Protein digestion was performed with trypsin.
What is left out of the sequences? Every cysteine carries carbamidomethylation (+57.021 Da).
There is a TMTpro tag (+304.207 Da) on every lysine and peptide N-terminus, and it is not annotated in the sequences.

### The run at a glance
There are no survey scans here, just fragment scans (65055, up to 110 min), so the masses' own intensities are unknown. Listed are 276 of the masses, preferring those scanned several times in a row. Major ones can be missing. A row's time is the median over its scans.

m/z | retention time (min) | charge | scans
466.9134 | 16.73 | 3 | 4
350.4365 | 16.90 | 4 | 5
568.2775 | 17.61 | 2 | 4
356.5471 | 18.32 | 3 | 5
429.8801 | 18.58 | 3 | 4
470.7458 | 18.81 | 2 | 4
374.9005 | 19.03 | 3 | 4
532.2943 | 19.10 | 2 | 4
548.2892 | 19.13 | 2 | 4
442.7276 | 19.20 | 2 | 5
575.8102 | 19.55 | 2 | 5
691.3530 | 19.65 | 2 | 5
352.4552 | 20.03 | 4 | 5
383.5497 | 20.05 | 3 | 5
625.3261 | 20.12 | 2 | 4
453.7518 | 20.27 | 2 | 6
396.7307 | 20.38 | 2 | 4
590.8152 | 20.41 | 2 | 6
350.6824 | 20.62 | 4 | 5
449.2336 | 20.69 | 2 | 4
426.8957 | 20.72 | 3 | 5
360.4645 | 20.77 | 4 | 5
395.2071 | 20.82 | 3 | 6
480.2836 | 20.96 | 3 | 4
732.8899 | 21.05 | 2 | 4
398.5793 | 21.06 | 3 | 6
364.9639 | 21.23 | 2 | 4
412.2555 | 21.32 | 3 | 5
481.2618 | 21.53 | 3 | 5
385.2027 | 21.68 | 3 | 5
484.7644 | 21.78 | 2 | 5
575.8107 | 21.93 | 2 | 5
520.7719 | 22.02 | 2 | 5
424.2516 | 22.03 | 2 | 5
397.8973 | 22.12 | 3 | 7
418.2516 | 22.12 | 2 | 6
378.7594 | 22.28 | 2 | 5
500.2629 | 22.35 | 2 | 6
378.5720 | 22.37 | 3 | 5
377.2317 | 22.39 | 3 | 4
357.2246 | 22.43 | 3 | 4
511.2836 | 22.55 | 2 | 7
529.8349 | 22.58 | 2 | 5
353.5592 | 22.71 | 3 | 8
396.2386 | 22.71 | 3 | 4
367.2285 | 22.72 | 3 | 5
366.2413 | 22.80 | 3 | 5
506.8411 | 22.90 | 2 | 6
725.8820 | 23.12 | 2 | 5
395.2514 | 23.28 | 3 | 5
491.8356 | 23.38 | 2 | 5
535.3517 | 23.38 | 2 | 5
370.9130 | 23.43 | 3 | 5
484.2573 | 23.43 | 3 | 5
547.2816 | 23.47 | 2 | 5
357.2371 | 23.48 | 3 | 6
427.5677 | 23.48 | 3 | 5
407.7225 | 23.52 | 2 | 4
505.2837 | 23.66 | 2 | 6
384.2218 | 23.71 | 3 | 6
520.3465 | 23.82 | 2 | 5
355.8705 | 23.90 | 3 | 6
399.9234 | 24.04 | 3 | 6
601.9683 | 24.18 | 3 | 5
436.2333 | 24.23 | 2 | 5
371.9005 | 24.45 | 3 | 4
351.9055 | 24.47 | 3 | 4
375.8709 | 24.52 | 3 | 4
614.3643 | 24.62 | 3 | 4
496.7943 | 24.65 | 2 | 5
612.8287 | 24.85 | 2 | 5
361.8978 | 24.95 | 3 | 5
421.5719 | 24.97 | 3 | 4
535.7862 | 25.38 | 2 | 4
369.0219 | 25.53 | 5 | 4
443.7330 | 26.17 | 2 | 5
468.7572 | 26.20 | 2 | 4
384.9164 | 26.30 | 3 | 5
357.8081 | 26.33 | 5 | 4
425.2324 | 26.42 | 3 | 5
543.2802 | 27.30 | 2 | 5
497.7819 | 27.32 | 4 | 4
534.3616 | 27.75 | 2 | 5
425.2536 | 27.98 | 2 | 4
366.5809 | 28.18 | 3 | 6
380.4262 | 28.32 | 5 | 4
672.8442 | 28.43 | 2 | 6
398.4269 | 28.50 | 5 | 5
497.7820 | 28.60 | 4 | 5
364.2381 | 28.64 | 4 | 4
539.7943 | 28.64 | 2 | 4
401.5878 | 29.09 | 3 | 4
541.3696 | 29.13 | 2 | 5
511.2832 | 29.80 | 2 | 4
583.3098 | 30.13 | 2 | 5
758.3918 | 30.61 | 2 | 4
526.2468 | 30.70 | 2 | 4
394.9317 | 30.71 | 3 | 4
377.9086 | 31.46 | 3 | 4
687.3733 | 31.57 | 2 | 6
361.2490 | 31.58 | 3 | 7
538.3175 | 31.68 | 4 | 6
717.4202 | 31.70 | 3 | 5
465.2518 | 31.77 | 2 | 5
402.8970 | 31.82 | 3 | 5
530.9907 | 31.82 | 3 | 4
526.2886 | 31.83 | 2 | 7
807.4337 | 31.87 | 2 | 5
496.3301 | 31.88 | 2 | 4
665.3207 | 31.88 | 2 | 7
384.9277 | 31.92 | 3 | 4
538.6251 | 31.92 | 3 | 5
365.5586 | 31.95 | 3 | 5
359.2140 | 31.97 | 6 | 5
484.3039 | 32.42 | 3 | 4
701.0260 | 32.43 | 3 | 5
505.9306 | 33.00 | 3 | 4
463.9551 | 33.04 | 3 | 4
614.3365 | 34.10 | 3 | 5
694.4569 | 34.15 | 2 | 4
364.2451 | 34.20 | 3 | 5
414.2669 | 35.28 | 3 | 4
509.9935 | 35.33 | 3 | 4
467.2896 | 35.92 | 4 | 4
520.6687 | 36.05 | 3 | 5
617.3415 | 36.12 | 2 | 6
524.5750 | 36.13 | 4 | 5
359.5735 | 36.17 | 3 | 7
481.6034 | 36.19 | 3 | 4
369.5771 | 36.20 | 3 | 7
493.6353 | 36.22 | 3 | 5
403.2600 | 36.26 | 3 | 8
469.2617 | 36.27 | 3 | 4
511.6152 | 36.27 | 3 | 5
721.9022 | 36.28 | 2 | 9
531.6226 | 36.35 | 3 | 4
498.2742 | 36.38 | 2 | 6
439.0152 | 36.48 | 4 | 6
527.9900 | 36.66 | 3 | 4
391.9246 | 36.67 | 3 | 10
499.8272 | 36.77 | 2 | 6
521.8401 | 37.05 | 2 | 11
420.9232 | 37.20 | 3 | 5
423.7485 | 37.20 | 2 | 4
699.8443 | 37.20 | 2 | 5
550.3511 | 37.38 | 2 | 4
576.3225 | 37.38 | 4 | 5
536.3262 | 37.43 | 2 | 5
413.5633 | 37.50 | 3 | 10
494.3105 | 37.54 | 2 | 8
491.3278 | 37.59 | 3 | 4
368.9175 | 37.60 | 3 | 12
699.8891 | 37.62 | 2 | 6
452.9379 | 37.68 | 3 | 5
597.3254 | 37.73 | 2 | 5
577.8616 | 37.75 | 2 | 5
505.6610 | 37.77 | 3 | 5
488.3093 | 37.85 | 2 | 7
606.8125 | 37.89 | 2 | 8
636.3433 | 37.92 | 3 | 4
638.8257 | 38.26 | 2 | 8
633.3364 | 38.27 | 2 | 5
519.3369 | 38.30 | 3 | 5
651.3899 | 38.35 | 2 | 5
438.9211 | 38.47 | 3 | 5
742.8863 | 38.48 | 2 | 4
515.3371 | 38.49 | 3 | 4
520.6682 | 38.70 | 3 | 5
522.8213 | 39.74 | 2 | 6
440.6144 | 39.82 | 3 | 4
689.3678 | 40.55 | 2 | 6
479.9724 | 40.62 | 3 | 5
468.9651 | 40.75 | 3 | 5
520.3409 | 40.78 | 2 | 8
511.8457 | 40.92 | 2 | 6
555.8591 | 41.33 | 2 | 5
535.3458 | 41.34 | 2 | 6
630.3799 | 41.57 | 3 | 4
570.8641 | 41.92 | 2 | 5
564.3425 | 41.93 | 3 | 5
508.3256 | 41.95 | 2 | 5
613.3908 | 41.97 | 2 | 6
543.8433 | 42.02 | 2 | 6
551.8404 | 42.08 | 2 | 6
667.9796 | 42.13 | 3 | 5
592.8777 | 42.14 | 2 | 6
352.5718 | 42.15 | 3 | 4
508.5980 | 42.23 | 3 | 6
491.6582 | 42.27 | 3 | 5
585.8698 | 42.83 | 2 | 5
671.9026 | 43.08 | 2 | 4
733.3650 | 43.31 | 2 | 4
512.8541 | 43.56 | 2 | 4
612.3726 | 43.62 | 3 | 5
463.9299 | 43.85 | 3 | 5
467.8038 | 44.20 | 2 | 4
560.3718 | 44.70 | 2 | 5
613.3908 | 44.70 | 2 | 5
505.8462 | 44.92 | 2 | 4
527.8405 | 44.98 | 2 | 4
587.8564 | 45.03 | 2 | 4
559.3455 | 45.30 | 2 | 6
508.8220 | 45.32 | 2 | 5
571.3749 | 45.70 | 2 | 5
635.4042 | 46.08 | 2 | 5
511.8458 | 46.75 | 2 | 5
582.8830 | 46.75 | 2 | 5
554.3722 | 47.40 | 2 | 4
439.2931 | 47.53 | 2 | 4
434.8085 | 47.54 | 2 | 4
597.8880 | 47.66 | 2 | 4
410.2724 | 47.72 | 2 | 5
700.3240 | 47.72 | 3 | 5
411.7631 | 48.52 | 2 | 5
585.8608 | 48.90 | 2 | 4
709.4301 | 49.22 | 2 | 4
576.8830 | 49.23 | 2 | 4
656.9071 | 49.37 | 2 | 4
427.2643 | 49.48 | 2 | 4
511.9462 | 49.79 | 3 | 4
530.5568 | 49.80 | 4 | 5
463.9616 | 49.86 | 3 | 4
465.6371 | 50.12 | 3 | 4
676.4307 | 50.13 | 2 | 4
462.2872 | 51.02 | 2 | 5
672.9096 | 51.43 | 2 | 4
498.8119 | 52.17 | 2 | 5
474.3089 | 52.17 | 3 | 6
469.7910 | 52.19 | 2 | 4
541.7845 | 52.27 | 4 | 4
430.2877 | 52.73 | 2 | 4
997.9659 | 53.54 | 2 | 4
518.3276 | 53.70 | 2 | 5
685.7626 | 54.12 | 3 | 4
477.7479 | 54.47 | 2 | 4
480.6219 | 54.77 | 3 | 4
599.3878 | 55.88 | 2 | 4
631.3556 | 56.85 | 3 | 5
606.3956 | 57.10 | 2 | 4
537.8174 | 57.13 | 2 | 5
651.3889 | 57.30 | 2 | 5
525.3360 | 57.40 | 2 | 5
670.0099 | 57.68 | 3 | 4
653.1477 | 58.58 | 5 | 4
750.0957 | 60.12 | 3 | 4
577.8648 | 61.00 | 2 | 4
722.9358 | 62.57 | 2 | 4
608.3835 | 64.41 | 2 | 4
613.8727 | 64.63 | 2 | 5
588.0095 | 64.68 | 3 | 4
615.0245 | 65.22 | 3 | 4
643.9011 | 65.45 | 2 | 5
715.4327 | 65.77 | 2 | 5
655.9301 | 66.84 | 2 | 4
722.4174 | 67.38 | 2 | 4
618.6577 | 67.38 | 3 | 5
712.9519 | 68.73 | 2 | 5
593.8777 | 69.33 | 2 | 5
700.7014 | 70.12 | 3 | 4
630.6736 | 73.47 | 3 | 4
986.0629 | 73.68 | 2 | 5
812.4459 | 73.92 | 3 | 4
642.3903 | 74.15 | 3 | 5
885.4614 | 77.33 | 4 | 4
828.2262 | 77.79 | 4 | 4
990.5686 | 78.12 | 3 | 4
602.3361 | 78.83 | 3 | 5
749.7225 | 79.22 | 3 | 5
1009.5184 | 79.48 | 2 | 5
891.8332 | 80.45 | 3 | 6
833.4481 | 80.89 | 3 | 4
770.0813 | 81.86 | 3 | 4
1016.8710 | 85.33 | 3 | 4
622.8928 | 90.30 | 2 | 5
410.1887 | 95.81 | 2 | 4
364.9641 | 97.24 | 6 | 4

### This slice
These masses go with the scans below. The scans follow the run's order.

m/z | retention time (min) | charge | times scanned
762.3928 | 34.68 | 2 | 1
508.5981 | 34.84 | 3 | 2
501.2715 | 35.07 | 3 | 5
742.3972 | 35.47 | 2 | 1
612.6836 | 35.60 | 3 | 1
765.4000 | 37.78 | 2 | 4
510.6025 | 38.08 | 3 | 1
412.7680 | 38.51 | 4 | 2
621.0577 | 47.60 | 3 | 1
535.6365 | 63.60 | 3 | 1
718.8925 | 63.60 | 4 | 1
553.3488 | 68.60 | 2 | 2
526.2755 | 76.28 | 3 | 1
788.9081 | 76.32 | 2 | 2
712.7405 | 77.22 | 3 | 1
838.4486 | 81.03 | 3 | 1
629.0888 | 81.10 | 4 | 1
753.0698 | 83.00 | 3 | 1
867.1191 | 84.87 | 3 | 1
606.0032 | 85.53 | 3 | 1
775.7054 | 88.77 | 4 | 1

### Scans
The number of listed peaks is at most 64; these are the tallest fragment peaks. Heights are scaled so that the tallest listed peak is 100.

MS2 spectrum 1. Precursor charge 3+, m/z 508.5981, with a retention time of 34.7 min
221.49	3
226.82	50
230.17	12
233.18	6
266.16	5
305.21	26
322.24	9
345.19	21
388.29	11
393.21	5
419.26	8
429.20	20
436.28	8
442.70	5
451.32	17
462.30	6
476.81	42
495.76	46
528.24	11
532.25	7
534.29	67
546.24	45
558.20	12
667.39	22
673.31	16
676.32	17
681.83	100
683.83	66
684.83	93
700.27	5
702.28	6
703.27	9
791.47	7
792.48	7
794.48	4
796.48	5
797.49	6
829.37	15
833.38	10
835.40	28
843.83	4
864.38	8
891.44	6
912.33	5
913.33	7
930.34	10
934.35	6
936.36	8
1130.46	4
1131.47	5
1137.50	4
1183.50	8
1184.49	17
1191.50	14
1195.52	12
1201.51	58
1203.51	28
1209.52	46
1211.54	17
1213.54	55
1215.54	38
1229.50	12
Labelled peaks: 305.21 is whole tag, 345.19 is y3^2, 419.26 is b1, 451.32 is y1, 495.76 is y6^2, 534.29 is b2, 891.44 is y5
Assignment: NDVSDSEK plus a sodium ion in place of a proton (+21.982 Da), site not determined
Confidence: probable
Not ruled out: n/a

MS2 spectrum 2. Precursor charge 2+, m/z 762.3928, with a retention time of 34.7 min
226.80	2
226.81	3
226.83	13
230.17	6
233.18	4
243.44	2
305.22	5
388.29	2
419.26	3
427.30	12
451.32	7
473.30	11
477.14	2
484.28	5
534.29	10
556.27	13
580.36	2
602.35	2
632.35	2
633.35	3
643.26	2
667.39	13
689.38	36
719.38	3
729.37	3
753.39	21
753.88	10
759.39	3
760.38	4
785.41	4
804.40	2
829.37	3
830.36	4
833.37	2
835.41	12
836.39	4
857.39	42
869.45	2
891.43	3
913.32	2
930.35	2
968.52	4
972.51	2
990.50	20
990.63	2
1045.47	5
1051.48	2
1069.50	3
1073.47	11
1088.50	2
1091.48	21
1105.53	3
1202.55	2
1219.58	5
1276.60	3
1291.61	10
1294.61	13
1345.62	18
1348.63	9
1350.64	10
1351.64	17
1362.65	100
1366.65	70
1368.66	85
The same neutral mass as scan 1, at another charge and at about the same time. A modification may sit on another residue here, which would move the fragments between the two sites. The peaks in common include scan 1's b1, b2, y1 and y5.
Labelled peaks: 305.22 is whole tag, 419.26 is b1, 451.32 is y1, 534.29 is b2, 580.36 is y2, 633.35 is b3, 667.39 is y3, 753.39 is precursor-H2O^2, 753.88 is precursor-NH3^2, 804.40 is y4, 857.39 is b5, 891.43 is y5, 990.50 is y6, 1045.47 is a7, 1073.47 is b7, 1088.50 is y7-NH3, 1105.53 is y7
Assignment: NDVSDSEK and a sodium ion in place of a proton (+21.982 Da), position not fixed by the fragments
Confidence: probable
Not ruled out: n/a

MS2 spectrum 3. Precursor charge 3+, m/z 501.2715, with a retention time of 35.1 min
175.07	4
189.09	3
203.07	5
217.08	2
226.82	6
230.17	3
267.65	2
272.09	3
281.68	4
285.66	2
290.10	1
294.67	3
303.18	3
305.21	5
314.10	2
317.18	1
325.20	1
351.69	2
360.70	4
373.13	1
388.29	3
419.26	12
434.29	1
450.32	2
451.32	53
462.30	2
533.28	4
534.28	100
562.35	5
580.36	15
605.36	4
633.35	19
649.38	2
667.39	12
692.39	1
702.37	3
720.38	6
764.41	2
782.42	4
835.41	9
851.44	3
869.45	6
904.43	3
Compared with scan 2, this peptide measures about 21.98 Da lighter. The peaks in common include scan 2's b1, b2, b3, y1, y2 and y3. Shifted by that mass: that scan's b5 to 835.41, y4 to 782.42, y5 to 869.45.
Labelled peaks: 175.07 is int SD-CO, 189.09 is int SE-CO, 203.07 is int SD, 217.08 is int SE, 272.09 is int SDS-H2O, 281.68 is y2-H2O^2, 290.10 is int SDS, 305.21 is whole tag, 325.20 is y3-H2O^2, 419.26 is b1, 434.29 is y1-NH3, 451.32 is y1, 534.28 is b2, 562.35 is y2-H2O, 580.36 is y2, 605.36 is a3, 633.35 is b3, 649.38 is y3-H2O, 667.39 is y3, 692.39 is a4, 702.37 is b4-H2O, 720.38 is b4, 764.41 is y4-H2O, 782.42 is y4, 835.41 is b5, 851.44 is y5-H2O, 869.45 is y5, 904.43 is b6-H2O
Assignment: NDVSDSEK
Confidence: secure
Not ruled out: n/a

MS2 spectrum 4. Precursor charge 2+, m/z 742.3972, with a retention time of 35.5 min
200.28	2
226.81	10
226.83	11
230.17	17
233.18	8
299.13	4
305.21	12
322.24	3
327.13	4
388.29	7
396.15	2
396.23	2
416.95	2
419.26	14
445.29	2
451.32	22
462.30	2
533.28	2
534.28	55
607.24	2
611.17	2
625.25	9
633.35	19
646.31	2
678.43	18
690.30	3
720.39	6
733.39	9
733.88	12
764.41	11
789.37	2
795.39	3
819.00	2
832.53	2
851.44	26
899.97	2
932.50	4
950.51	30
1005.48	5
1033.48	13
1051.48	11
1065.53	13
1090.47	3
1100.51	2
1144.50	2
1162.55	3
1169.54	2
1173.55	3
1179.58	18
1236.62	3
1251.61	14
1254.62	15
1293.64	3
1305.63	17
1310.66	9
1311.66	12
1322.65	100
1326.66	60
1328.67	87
Labelled peaks: 305.21 is whole tag, 419.26 is b1, 451.32 is y1, 534.28 is b2, 633.35 is b3, 720.39 is b4, 733.39 is precursor-H2O^2, 733.88 is precursor-NH3^2, 764.41 is y4, 851.44 is y5, 932.50 is y6-H2O, 950.51 is y6, 1005.48 is a7, 1033.48 is b7, 1065.53 is y7
Assignment: NDVSD(-h2o)SEK
Confidence: uncertain
Not ruled out: NDVSDS(-h2o)EK (outside chance); NDVSDSE(-h2o)K (outside chance)

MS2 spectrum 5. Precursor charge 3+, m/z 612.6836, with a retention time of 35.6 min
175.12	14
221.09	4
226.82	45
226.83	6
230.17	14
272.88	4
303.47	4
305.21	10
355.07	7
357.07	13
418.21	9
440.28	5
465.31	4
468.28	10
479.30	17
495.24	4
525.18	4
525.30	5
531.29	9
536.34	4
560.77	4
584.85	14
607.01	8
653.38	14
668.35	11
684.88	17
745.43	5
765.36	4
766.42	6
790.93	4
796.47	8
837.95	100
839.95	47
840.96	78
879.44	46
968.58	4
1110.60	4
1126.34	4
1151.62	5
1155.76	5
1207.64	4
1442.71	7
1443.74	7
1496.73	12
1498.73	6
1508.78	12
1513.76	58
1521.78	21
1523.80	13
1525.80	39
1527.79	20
Labelled peaks: 175.12 is y1, 305.21 is whole tag, 418.21 is y3, 440.28 is a1, 468.28 is b1, 479.30 is b3^2, 525.30 is b2, 531.29 is y4, 584.85 is b5^2, 607.01 is precursor-NH3^3, 653.38 is b6^2, 668.35 is y5, 684.88 is y9^2, 765.36 is y6-NH3, 879.44 is y7
Assignment: YGKPNHLNER
Confidence: secure
Not ruled out: n/a

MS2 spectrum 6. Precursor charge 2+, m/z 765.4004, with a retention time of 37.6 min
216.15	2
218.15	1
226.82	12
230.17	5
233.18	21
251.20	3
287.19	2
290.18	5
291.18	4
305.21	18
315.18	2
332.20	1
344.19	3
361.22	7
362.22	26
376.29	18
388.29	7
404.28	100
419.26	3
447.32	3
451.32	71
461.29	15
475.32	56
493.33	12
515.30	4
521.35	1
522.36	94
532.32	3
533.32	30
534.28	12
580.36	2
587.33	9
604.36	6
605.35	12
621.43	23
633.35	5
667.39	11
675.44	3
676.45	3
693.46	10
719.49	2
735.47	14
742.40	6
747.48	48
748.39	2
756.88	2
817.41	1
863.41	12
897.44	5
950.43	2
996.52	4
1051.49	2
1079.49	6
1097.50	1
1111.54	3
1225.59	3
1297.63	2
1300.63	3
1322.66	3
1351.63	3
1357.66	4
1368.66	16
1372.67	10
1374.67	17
Against scan 3, this peptide measures about 27.99 Da heavier. Shared peaks include scan 3's b1, b2, b3, y1, y2 and y3. Moved by the same mass: scan 3's b5 to 863.41, y5 to 897.44.
Labelled peaks: 305.21 is whole tag, 419.26 is b1, 451.32 is y1, 534.28 is b2, 580.36 is y2, 605.35 is a3, 633.35 is b3, 667.39 is y3, 756.88 is precursor-NH3^2, 863.41 is b5, 897.44 is y5, 996.52 is y6, 1051.49 is a7, 1079.49 is b7, 1111.54 is y7
Assignment: NDVS(fo)DSEK
Confidence: probable
Not ruled out: n/a

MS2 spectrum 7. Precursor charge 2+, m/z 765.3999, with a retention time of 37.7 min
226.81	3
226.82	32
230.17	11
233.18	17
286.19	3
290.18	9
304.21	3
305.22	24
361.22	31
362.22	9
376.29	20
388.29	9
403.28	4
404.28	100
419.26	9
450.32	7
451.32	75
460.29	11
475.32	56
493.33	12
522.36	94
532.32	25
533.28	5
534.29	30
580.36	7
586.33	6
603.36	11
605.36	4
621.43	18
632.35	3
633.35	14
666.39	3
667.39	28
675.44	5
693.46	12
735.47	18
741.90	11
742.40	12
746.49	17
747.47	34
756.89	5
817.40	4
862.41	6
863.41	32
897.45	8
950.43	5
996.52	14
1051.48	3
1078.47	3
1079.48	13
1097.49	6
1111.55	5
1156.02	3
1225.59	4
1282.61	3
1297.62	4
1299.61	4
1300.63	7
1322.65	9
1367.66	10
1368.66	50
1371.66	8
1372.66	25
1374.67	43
The same precursor as scan 6 and at about the same time. Recurring here: scan 6's b5, b7, y1, y2, y3, y5, y6 and y7.
Labelled peaks: 305.22 is whole tag, 419.26 is b1, 451.32 is y1, 534.29 is b2, 580.36 is y2, 605.36 is a3, 633.35 is b3, 667.39 is y3, 756.89 is precursor-NH3^2, 863.41 is b5, 897.45 is y5, 950.43 is b6, 996.52 is y6, 1051.48 is a7, 1079.48 is b7, 1111.55 is y7
Assignment: NDVS(fo)DSEK
Confidence: probable
Not ruled out: n/a

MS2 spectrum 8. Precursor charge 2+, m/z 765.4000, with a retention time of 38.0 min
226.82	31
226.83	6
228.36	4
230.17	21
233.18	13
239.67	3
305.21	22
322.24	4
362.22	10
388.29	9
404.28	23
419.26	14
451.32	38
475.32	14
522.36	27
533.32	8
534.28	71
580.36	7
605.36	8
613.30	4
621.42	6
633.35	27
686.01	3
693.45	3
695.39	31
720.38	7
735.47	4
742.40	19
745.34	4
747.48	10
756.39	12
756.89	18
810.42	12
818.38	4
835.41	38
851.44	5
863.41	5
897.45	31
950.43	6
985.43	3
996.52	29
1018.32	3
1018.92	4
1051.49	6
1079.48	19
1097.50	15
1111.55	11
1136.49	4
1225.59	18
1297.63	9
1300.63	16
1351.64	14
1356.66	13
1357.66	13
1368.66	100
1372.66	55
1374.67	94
Same precursor as scan 7 and at about the same time. A modification may sit on another residue here, which would move the fragments between the two sites. Recurring here: that scan's b2, b3, b7, y1, y2, y5, y6 and y7.
Labelled peaks: 305.21 is whole tag, 419.26 is b1, 451.32 is y1, 534.28 is b2, 580.36 is y2, 605.36 is a3, 633.35 is b3, 695.39 is y3, 720.38 is b4, 756.39 is precursor-H2O^2, 756.89 is precursor-NH3^2, 810.42 is y4, 818.38 is b5-NH3, 835.41 is b5, 897.45 is y5, 996.52 is y6, 1051.49 is a7, 1079.48 is b7, 1111.55 is y7
Assignment: NDVSDS(fo)EK
Confidence: probable
Not ruled out: n/a

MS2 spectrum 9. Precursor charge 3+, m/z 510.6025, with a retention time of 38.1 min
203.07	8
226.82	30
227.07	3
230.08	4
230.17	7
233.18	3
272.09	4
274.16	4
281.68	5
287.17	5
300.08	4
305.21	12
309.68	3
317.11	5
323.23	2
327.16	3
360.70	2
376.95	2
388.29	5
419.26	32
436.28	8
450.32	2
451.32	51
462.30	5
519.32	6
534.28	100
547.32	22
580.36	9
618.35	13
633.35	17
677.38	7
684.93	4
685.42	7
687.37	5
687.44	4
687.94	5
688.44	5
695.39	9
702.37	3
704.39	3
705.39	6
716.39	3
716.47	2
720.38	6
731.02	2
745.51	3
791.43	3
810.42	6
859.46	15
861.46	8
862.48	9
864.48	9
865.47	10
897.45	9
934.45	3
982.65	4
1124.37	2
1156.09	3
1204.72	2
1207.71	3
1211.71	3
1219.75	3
The same neutral mass as scan 8, in a different charge state and at about the same time. Recurring here: that scan's b2, b3, b4, y1, y2, y3, y4 and y5.
Labelled peaks: 203.07 is int SD, 281.68 is y2-H2O^2, 305.21 is whole tag, 419.26 is b1, 451.32 is y1, 534.28 is b2, 580.36 is y2, 633.35 is b3, 677.38 is y3-H2O, 695.39 is y3, 702.37 is b4-H2O, 720.38 is b4, 810.42 is y4, 897.45 is y5
Assignment: NDVSDS(fo)EK
Confidence: probable
Not ruled out: n/a

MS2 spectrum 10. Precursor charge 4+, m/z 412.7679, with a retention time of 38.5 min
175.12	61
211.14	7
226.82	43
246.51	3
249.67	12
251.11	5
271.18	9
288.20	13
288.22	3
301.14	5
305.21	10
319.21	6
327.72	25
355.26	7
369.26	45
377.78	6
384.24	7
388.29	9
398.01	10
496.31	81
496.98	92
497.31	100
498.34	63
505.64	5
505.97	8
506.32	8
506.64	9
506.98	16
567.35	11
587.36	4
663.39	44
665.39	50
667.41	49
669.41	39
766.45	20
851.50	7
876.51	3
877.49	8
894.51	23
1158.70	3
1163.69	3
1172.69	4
Labelled peaks: 175.12 is y1, 249.67 is y4^2, 271.18 is y2-NH3, 288.20 is y2, 305.21 is whole tag, 319.21 is y5-NH3^2, 327.72 is y5^2, 369.26 is b1^2, 384.24 is b4^3, 498.34 is y4, 567.35 is b4-NH3^2, 766.45 is y6-NH3, 894.51 is y7-NH3
Assignment: KQERPLLR
Confidence: probable
Not ruled out: n/a

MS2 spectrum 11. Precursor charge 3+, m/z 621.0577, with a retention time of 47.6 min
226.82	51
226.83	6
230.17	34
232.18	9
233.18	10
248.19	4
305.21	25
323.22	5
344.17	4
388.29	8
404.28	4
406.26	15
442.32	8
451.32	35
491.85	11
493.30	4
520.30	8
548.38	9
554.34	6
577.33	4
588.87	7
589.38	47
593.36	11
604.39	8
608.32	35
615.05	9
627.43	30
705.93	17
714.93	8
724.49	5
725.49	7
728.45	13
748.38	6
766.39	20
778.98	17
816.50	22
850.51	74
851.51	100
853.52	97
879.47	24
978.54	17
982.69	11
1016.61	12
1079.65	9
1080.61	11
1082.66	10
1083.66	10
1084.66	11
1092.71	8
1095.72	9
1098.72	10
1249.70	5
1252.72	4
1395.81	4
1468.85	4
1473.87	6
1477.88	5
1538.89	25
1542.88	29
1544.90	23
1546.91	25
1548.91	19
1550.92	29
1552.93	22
Labelled peaks: 305.21 is whole tag, 406.26 is b1, 442.32 is y2^2, 451.32 is y1, 491.85 is y3^2, 493.30 is b2, 608.32 is b3, 615.05 is precursor-H2O^3, 627.43 is y6^2, 705.93 is b8^2, 748.38 is b5-H2O, 766.39 is b5, 879.47 is b6, 978.54 is b7, 982.69 is y3
Assignment: TSDGTIVKK
Confidence: favoured
Not ruled out: TSDGTLVKK (outside chance)

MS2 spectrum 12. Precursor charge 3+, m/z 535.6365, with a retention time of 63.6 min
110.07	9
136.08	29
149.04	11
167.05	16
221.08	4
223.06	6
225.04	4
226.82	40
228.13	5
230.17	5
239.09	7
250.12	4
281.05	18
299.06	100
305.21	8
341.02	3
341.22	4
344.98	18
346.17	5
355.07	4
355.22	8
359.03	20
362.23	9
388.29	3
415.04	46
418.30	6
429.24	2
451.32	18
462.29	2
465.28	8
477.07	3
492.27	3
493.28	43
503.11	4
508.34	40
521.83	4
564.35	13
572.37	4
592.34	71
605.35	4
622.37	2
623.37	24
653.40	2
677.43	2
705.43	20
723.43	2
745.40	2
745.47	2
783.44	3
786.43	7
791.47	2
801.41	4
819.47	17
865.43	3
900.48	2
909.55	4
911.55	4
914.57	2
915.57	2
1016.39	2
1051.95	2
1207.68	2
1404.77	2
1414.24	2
Labelled peaks: 136.08 is imm(Y), 228.13 is int LN, 305.21 is whole tag, 362.23 is b1, 451.32 is y1, 465.28 is a2, 493.28 is b2, 508.34 is y2, 564.35 is a3, 592.34 is b3, 605.35 is y3-H2O, 623.37 is y3, 677.43 is a4, 705.43 is b4, 786.43 is y4, 791.47 is a5, 819.47 is b5, 900.48 is y5
Assignment: GMVLNYN(deam)GK
Confidence: secure
Not ruled out: n/a

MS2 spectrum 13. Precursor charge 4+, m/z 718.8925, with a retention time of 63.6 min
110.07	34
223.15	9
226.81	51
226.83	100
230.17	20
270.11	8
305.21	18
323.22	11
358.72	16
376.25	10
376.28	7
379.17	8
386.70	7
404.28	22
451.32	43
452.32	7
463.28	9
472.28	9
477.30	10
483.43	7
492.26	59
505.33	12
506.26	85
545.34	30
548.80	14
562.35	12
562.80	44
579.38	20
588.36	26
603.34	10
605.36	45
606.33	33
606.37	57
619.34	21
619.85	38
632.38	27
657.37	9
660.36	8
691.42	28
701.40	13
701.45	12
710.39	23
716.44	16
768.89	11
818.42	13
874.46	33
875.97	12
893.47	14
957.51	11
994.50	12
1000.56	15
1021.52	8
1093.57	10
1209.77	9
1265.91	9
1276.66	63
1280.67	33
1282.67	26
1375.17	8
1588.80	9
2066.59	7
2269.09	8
Labelled peaks: 110.07 is imm(H), 270.11 is int PGD, 305.21 is whole tag, 358.72 is y3^2, 451.32 is y1, 472.28 is y6^2, 477.30 is b2, 506.26 is b7^2, 562.35 is y2-NH3, 562.80 is b8^2, 579.38 is y2, 605.36 is b3, 619.34 is b9^2, 660.36 is b10-NH3^2, 716.44 is y3, 768.89 is y12^2, 874.46 is b6
Assignment: TAQPGDHILVMSNGGFGGIHQK
Confidence: secure
Not ruled out: n/a

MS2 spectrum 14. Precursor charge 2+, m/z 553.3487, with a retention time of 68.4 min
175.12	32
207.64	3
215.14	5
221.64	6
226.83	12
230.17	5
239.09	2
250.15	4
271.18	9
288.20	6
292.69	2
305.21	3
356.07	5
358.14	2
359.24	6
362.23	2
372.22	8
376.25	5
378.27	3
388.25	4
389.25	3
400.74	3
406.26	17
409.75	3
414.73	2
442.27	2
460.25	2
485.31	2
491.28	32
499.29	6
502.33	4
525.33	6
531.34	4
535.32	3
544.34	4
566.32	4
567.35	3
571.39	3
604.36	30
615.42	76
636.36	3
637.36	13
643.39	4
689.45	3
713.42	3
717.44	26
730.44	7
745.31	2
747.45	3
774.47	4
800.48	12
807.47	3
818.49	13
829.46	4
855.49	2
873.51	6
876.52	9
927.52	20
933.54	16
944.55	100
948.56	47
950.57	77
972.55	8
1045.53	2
Labelled peaks: 175.12 is y1, 271.18 is y2-NH3, 288.20 is y2, 305.21 is whole tag, 372.22 is y3-NH3, 376.25 is b1, 389.25 is y3, 485.31 is y4-NH3, 491.28 is b2, 502.33 is y4, 544.34 is precursor-H2O^2, 604.36 is b3, 615.42 is y5, 689.45 is a4, 713.42 is y6-NH3, 717.44 is b4, 730.44 is y6, 800.48 is b5-H2O, 818.49 is b5
Assignment: ADLLTLR
Confidence: secure
Not ruled out: n/a

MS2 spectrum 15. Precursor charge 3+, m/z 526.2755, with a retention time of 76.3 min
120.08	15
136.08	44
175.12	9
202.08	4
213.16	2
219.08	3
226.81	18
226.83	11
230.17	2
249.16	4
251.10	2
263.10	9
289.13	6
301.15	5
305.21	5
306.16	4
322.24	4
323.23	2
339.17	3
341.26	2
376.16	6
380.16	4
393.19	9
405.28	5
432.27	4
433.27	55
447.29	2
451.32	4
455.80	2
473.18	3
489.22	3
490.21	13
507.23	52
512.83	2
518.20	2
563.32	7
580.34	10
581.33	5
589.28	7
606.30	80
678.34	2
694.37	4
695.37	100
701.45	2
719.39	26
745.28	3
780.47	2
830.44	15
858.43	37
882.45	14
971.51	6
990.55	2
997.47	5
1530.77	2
Labelled peaks: 120.08 is imm(F), 136.08 is imm(Y), 175.12 is y1, 202.08 is int NS, 213.16 is int LV, 219.08 is int SM, 263.10 is int FD, 289.13 is y2-NH3, 301.15 is int VNS, 305.21 is whole tag, 306.16 is y2, 376.16 is y3-NH3, 393.19 is y3, 405.28 is a1, 433.27 is b1, 489.22 is y4-H2O, 490.21 is y4-NH3, 507.23 is y4, 563.32 is b2-NH3, 580.34 is b2, 589.28 is y5-NH3, 606.30 is y5, 678.34 is b3-NH3, 695.37 is b3, 719.39 is y6, 830.44 is a4, 858.43 is b4, 882.45 is y7, 971.51 is b5, 997.47 is y8
Assignment: QFDYLVNSMR
Confidence: secure
Not ruled out: n/a

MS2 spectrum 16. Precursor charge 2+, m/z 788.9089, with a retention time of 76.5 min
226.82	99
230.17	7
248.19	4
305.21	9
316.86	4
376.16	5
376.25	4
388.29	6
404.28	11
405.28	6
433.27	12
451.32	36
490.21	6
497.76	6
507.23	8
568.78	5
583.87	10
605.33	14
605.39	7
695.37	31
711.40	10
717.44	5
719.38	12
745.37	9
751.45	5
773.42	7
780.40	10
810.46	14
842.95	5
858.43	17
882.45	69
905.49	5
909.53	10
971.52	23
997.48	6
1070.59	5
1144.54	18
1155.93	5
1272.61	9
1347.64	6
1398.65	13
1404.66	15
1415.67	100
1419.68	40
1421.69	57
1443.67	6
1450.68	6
The same neutral mass as scan 15, in a different charge state and at about the same time. Shared peaks include scan 15's b1, b3, b4, b5, y4, y6, y7 and y8.
Labelled peaks: 305.21 is whole tag, 376.16 is y3-NH3, 405.28 is a1, 433.27 is b1, 490.21 is y4-NH3, 507.23 is y4, 695.37 is b3, 719.38 is y6, 780.40 is precursor-NH3^2, 858.43 is b4, 882.45 is y7, 971.52 is b5, 997.48 is y8, 1070.59 is b6, 1144.54 is y9
Assignment: QFDYLVNSMR
Confidence: secure
Not ruled out: n/a

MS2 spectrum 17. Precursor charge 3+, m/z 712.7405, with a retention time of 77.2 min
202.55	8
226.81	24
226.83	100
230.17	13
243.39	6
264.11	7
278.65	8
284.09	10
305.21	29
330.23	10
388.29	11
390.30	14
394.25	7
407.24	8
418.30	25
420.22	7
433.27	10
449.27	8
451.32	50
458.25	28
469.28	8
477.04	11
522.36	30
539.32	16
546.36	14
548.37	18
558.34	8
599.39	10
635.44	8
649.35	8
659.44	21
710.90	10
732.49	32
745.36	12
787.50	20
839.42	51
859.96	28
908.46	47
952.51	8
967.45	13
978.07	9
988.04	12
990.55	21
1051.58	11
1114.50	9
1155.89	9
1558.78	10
Labelled peaks: 305.21 is whole tag, 433.27 is b1, 546.36 is b2, 659.44 is b3, 787.50 is b4, 908.46 is y7
Assignment: QLIQLNTLPELEQHR
Confidence: favoured
Not ruled out: n/a

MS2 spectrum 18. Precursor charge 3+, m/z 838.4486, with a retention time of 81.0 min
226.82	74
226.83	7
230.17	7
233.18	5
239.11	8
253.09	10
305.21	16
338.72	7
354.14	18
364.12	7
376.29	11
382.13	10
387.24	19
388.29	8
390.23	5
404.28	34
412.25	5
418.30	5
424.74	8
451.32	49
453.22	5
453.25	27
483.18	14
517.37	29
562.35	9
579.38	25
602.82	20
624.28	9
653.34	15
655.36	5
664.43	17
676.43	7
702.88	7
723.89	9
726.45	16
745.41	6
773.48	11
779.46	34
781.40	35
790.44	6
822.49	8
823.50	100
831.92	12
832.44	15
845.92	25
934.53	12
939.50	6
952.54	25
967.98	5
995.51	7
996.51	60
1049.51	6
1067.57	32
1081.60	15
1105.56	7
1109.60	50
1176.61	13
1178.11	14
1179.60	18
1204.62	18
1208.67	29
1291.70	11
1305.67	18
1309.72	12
Labelled peaks: 239.11 is int TH, 253.09 is int HD, 305.21 is whole tag, 354.14 is int THD, 364.12 is int HDE-H2O, 376.29 is a1, 382.13 is int HDE, 404.28 is b1, 412.25 is y4^2, 451.32 is y1, 483.18 is int THDE, 517.37 is b2, 562.35 is y2-NH3, 579.38 is y2, 602.82 is y7^2, 653.34 is y8^2, 664.43 is b3, 702.88 is y9^2, 723.89 is b10^2, 726.45 is y3, 779.46 is b4, 781.40 is b11^2, 823.50 is y4, 832.44 is precursor-H2O^3, 845.92 is b12^2, 934.53 is y5-H2O, 939.50 is b5, 952.54 is y5, 967.98 is b14^2, 996.51 is b6, 1067.57 is y6, 1081.60 is a7, 1109.60 is b7, 1204.62 is y7, 1208.67 is b8, 1291.70 is b9-H2O, 1305.67 is y8, 1309.72 is b9
Assignment: VLFDCGLVTHDEPFQK
Confidence: secure
Not ruled out: n/a

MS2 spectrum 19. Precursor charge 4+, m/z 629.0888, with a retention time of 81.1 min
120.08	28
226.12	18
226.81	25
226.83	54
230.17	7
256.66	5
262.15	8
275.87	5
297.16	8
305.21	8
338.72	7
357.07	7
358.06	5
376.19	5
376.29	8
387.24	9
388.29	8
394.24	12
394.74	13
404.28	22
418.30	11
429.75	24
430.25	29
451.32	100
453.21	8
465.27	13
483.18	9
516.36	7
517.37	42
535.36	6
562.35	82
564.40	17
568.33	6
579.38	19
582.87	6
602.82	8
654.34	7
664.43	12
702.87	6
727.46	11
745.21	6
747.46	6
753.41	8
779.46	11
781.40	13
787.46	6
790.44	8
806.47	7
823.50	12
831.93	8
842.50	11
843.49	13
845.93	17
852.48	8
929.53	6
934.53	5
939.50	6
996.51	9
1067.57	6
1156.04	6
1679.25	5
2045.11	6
The same neutral mass as scan 18, at another charge and at about the same time. The peaks in common include that scan's b11^2, b12^2, y1, y2, y4, y6, y7^2 and y9^2.
Labelled peaks: 120.08 is imm(F), 305.21 is whole tag, 376.19 is int LFD, 376.29 is a1, 404.28 is b1, 451.32 is y1, 453.21 is int VTHD, 483.18 is int THDE, 517.37 is b2, 562.35 is y2-NH3, 579.38 is y2, 602.82 is y7^2, 664.43 is b3, 702.87 is y9^2, 779.46 is b4, 781.40 is b11^2, 806.47 is y4-NH3, 823.50 is y4, 845.93 is b12^2, 934.53 is y5-H2O, 939.50 is b5, 996.51 is b6, 1067.57 is y6
Assignment: VLFDCGLVTHDEPFQK
Confidence: secure
Not ruled out: n/a

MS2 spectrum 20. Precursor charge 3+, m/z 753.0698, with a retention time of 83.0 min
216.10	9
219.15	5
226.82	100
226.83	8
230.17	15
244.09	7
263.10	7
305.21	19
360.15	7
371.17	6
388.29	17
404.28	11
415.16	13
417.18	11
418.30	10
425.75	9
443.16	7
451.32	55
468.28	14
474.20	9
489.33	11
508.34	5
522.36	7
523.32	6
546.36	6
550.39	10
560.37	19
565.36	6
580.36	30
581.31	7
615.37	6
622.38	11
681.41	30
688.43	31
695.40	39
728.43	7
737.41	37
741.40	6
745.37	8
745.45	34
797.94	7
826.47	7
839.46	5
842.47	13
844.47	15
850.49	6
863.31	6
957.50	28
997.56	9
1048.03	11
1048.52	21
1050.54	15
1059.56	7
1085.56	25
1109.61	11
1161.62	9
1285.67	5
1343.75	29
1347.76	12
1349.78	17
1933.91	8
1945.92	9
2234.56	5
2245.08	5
Labelled peaks: 305.21 is whole tag, 451.32 is y1, 468.28 is b1, 580.36 is y2, 681.41 is y3, 695.40 is b3, 826.47 is y4-H2O, 842.47 is b4, 844.47 is y4, 957.50 is b5, 1059.56 is y6, 1085.56 is b6, 1285.67 is b8
Assignment: YLNFDQLSQYTEK
Confidence: secure
Not ruled out: n/a
Probable co-eluting peptide: IAAQGPFDGVFIDGNK, charge 3, m/z 753.09; its peaks: 489.33 is b2, 560.37 is b3, 565.36 is y2, 622.38 is y3, 688.43 is b4, 737.41 is y4, 745.45 is b5, 850.49 is y5, 997.56 is y6, 1161.62 is b9

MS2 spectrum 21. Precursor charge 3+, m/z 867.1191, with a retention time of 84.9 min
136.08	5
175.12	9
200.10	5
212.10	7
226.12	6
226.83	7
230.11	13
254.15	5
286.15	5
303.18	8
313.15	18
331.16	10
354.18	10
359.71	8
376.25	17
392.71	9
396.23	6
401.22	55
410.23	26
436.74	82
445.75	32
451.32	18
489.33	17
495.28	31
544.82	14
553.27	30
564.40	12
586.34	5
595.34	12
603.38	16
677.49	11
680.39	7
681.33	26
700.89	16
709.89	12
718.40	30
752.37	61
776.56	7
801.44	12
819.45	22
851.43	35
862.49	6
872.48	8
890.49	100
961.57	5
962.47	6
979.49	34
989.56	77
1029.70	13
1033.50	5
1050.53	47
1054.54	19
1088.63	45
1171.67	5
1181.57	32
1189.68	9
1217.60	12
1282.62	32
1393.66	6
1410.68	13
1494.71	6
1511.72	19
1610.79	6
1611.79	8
Labelled peaks: 136.08 is imm(Y), 175.12 is y1, 200.10 is int AQ, 212.10 is int TQ-H2O, 230.11 is int TQ, 286.15 is y2-NH3, 303.18 is y2, 313.15 is int TQT-H2O, 331.16 is int TQT, 376.25 is b1, 489.33 is b2, 553.27 is y4, 603.38 is b3, 681.33 is y5, 718.40 is b4, 752.37 is y6, 801.44 is b5-H2O, 819.45 is b5, 851.43 is y7, 862.49 is a6, 872.48 is b6-H2O, 890.49 is b6, 962.47 is y8-NH3, 979.49 is y8, 989.56 is b7, 1033.50 is y9-NH3, 1050.53 is y9, 1088.63 is b8, 1171.67 is b9-H2O, 1181.57 is y10, 1189.68 is b9, 1282.62 is y11, 1393.66 is y12-NH3, 1410.68 is y12, 1494.71 is y13-NH3, 1511.72 is y13, 1610.79 is y14, 1611.79 is y14 13C
Assignment: ALNDTAVVTQTMAQVAQSYQR
Confidence: secure
Not ruled out: n/a

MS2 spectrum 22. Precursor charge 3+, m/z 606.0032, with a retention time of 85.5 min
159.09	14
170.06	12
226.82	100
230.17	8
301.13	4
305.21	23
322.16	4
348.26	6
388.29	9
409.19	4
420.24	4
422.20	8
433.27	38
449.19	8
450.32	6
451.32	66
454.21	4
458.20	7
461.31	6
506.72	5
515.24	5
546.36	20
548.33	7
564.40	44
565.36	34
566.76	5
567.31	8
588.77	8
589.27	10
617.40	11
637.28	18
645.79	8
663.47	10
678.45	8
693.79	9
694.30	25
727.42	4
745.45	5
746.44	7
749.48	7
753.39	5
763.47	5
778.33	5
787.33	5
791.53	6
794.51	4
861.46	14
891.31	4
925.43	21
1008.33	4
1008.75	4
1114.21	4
Labelled peaks: 159.09 is imm(W), 305.21 is whole tag, 420.24 is b1, 451.32 is y1, 564.40 is y2, 567.31 is b2, 663.47 is y3, 753.39 is b3, 794.51 is y4, 925.43 is b5
Assignment: DFWDGPMVIK
Confidence: secure
Not ruled out: n/a

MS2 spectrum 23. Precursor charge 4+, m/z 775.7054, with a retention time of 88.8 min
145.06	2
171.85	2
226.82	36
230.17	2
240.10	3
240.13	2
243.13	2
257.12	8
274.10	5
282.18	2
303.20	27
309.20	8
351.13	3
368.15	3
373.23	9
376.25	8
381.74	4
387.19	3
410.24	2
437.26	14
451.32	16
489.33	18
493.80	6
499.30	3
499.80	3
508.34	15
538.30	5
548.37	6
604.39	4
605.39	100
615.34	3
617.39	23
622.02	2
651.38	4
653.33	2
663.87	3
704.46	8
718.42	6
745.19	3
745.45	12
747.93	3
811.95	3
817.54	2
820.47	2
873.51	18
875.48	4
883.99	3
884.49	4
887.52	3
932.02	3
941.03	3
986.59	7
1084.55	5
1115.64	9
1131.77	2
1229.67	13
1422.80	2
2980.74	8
Labelled peaks: none
Assignment: no confident match

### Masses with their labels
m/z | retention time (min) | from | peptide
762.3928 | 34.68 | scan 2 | NDVSDSEK with a sodium ion in place of a proton (+21.982 Da) (unlocalised)
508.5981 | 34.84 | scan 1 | NDVSDSEK with a sodium ion in place of a proton (+21.982 Da) (unlocalised)
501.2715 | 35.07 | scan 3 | NDVSDSEK
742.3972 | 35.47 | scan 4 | NDVSD(-h2o)SEK (site uncertain)
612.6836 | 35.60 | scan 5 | YGKPNHLNER
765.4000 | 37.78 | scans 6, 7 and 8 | NDVSDS(fo)EK
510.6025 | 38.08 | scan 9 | NDVSDS(fo)EK
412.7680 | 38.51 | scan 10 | KQERPLLR
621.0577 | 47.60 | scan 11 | TSDGTIVKK (I or L uncertain)
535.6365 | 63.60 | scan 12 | GMVLNYN(deam)GK
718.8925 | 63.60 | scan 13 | TAQPGDHILVMSNGGFGGIHQK
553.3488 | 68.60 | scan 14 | ADLLTLR
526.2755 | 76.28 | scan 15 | QFDYLVNSMR
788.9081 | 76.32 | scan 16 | QFDYLVNSMR
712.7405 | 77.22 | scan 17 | QLIQLNTLPELEQHR (uncertain)
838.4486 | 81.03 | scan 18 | VLFDCGLVTHDEPFQK
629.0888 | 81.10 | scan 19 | VLFDCGLVTHDEPFQK
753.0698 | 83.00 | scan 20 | YLNFDQLSQYTEK
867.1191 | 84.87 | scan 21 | ALNDTAVVTQTMAQVAQSYQR
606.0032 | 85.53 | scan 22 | DFWDGPMVIK
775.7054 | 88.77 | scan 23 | unknown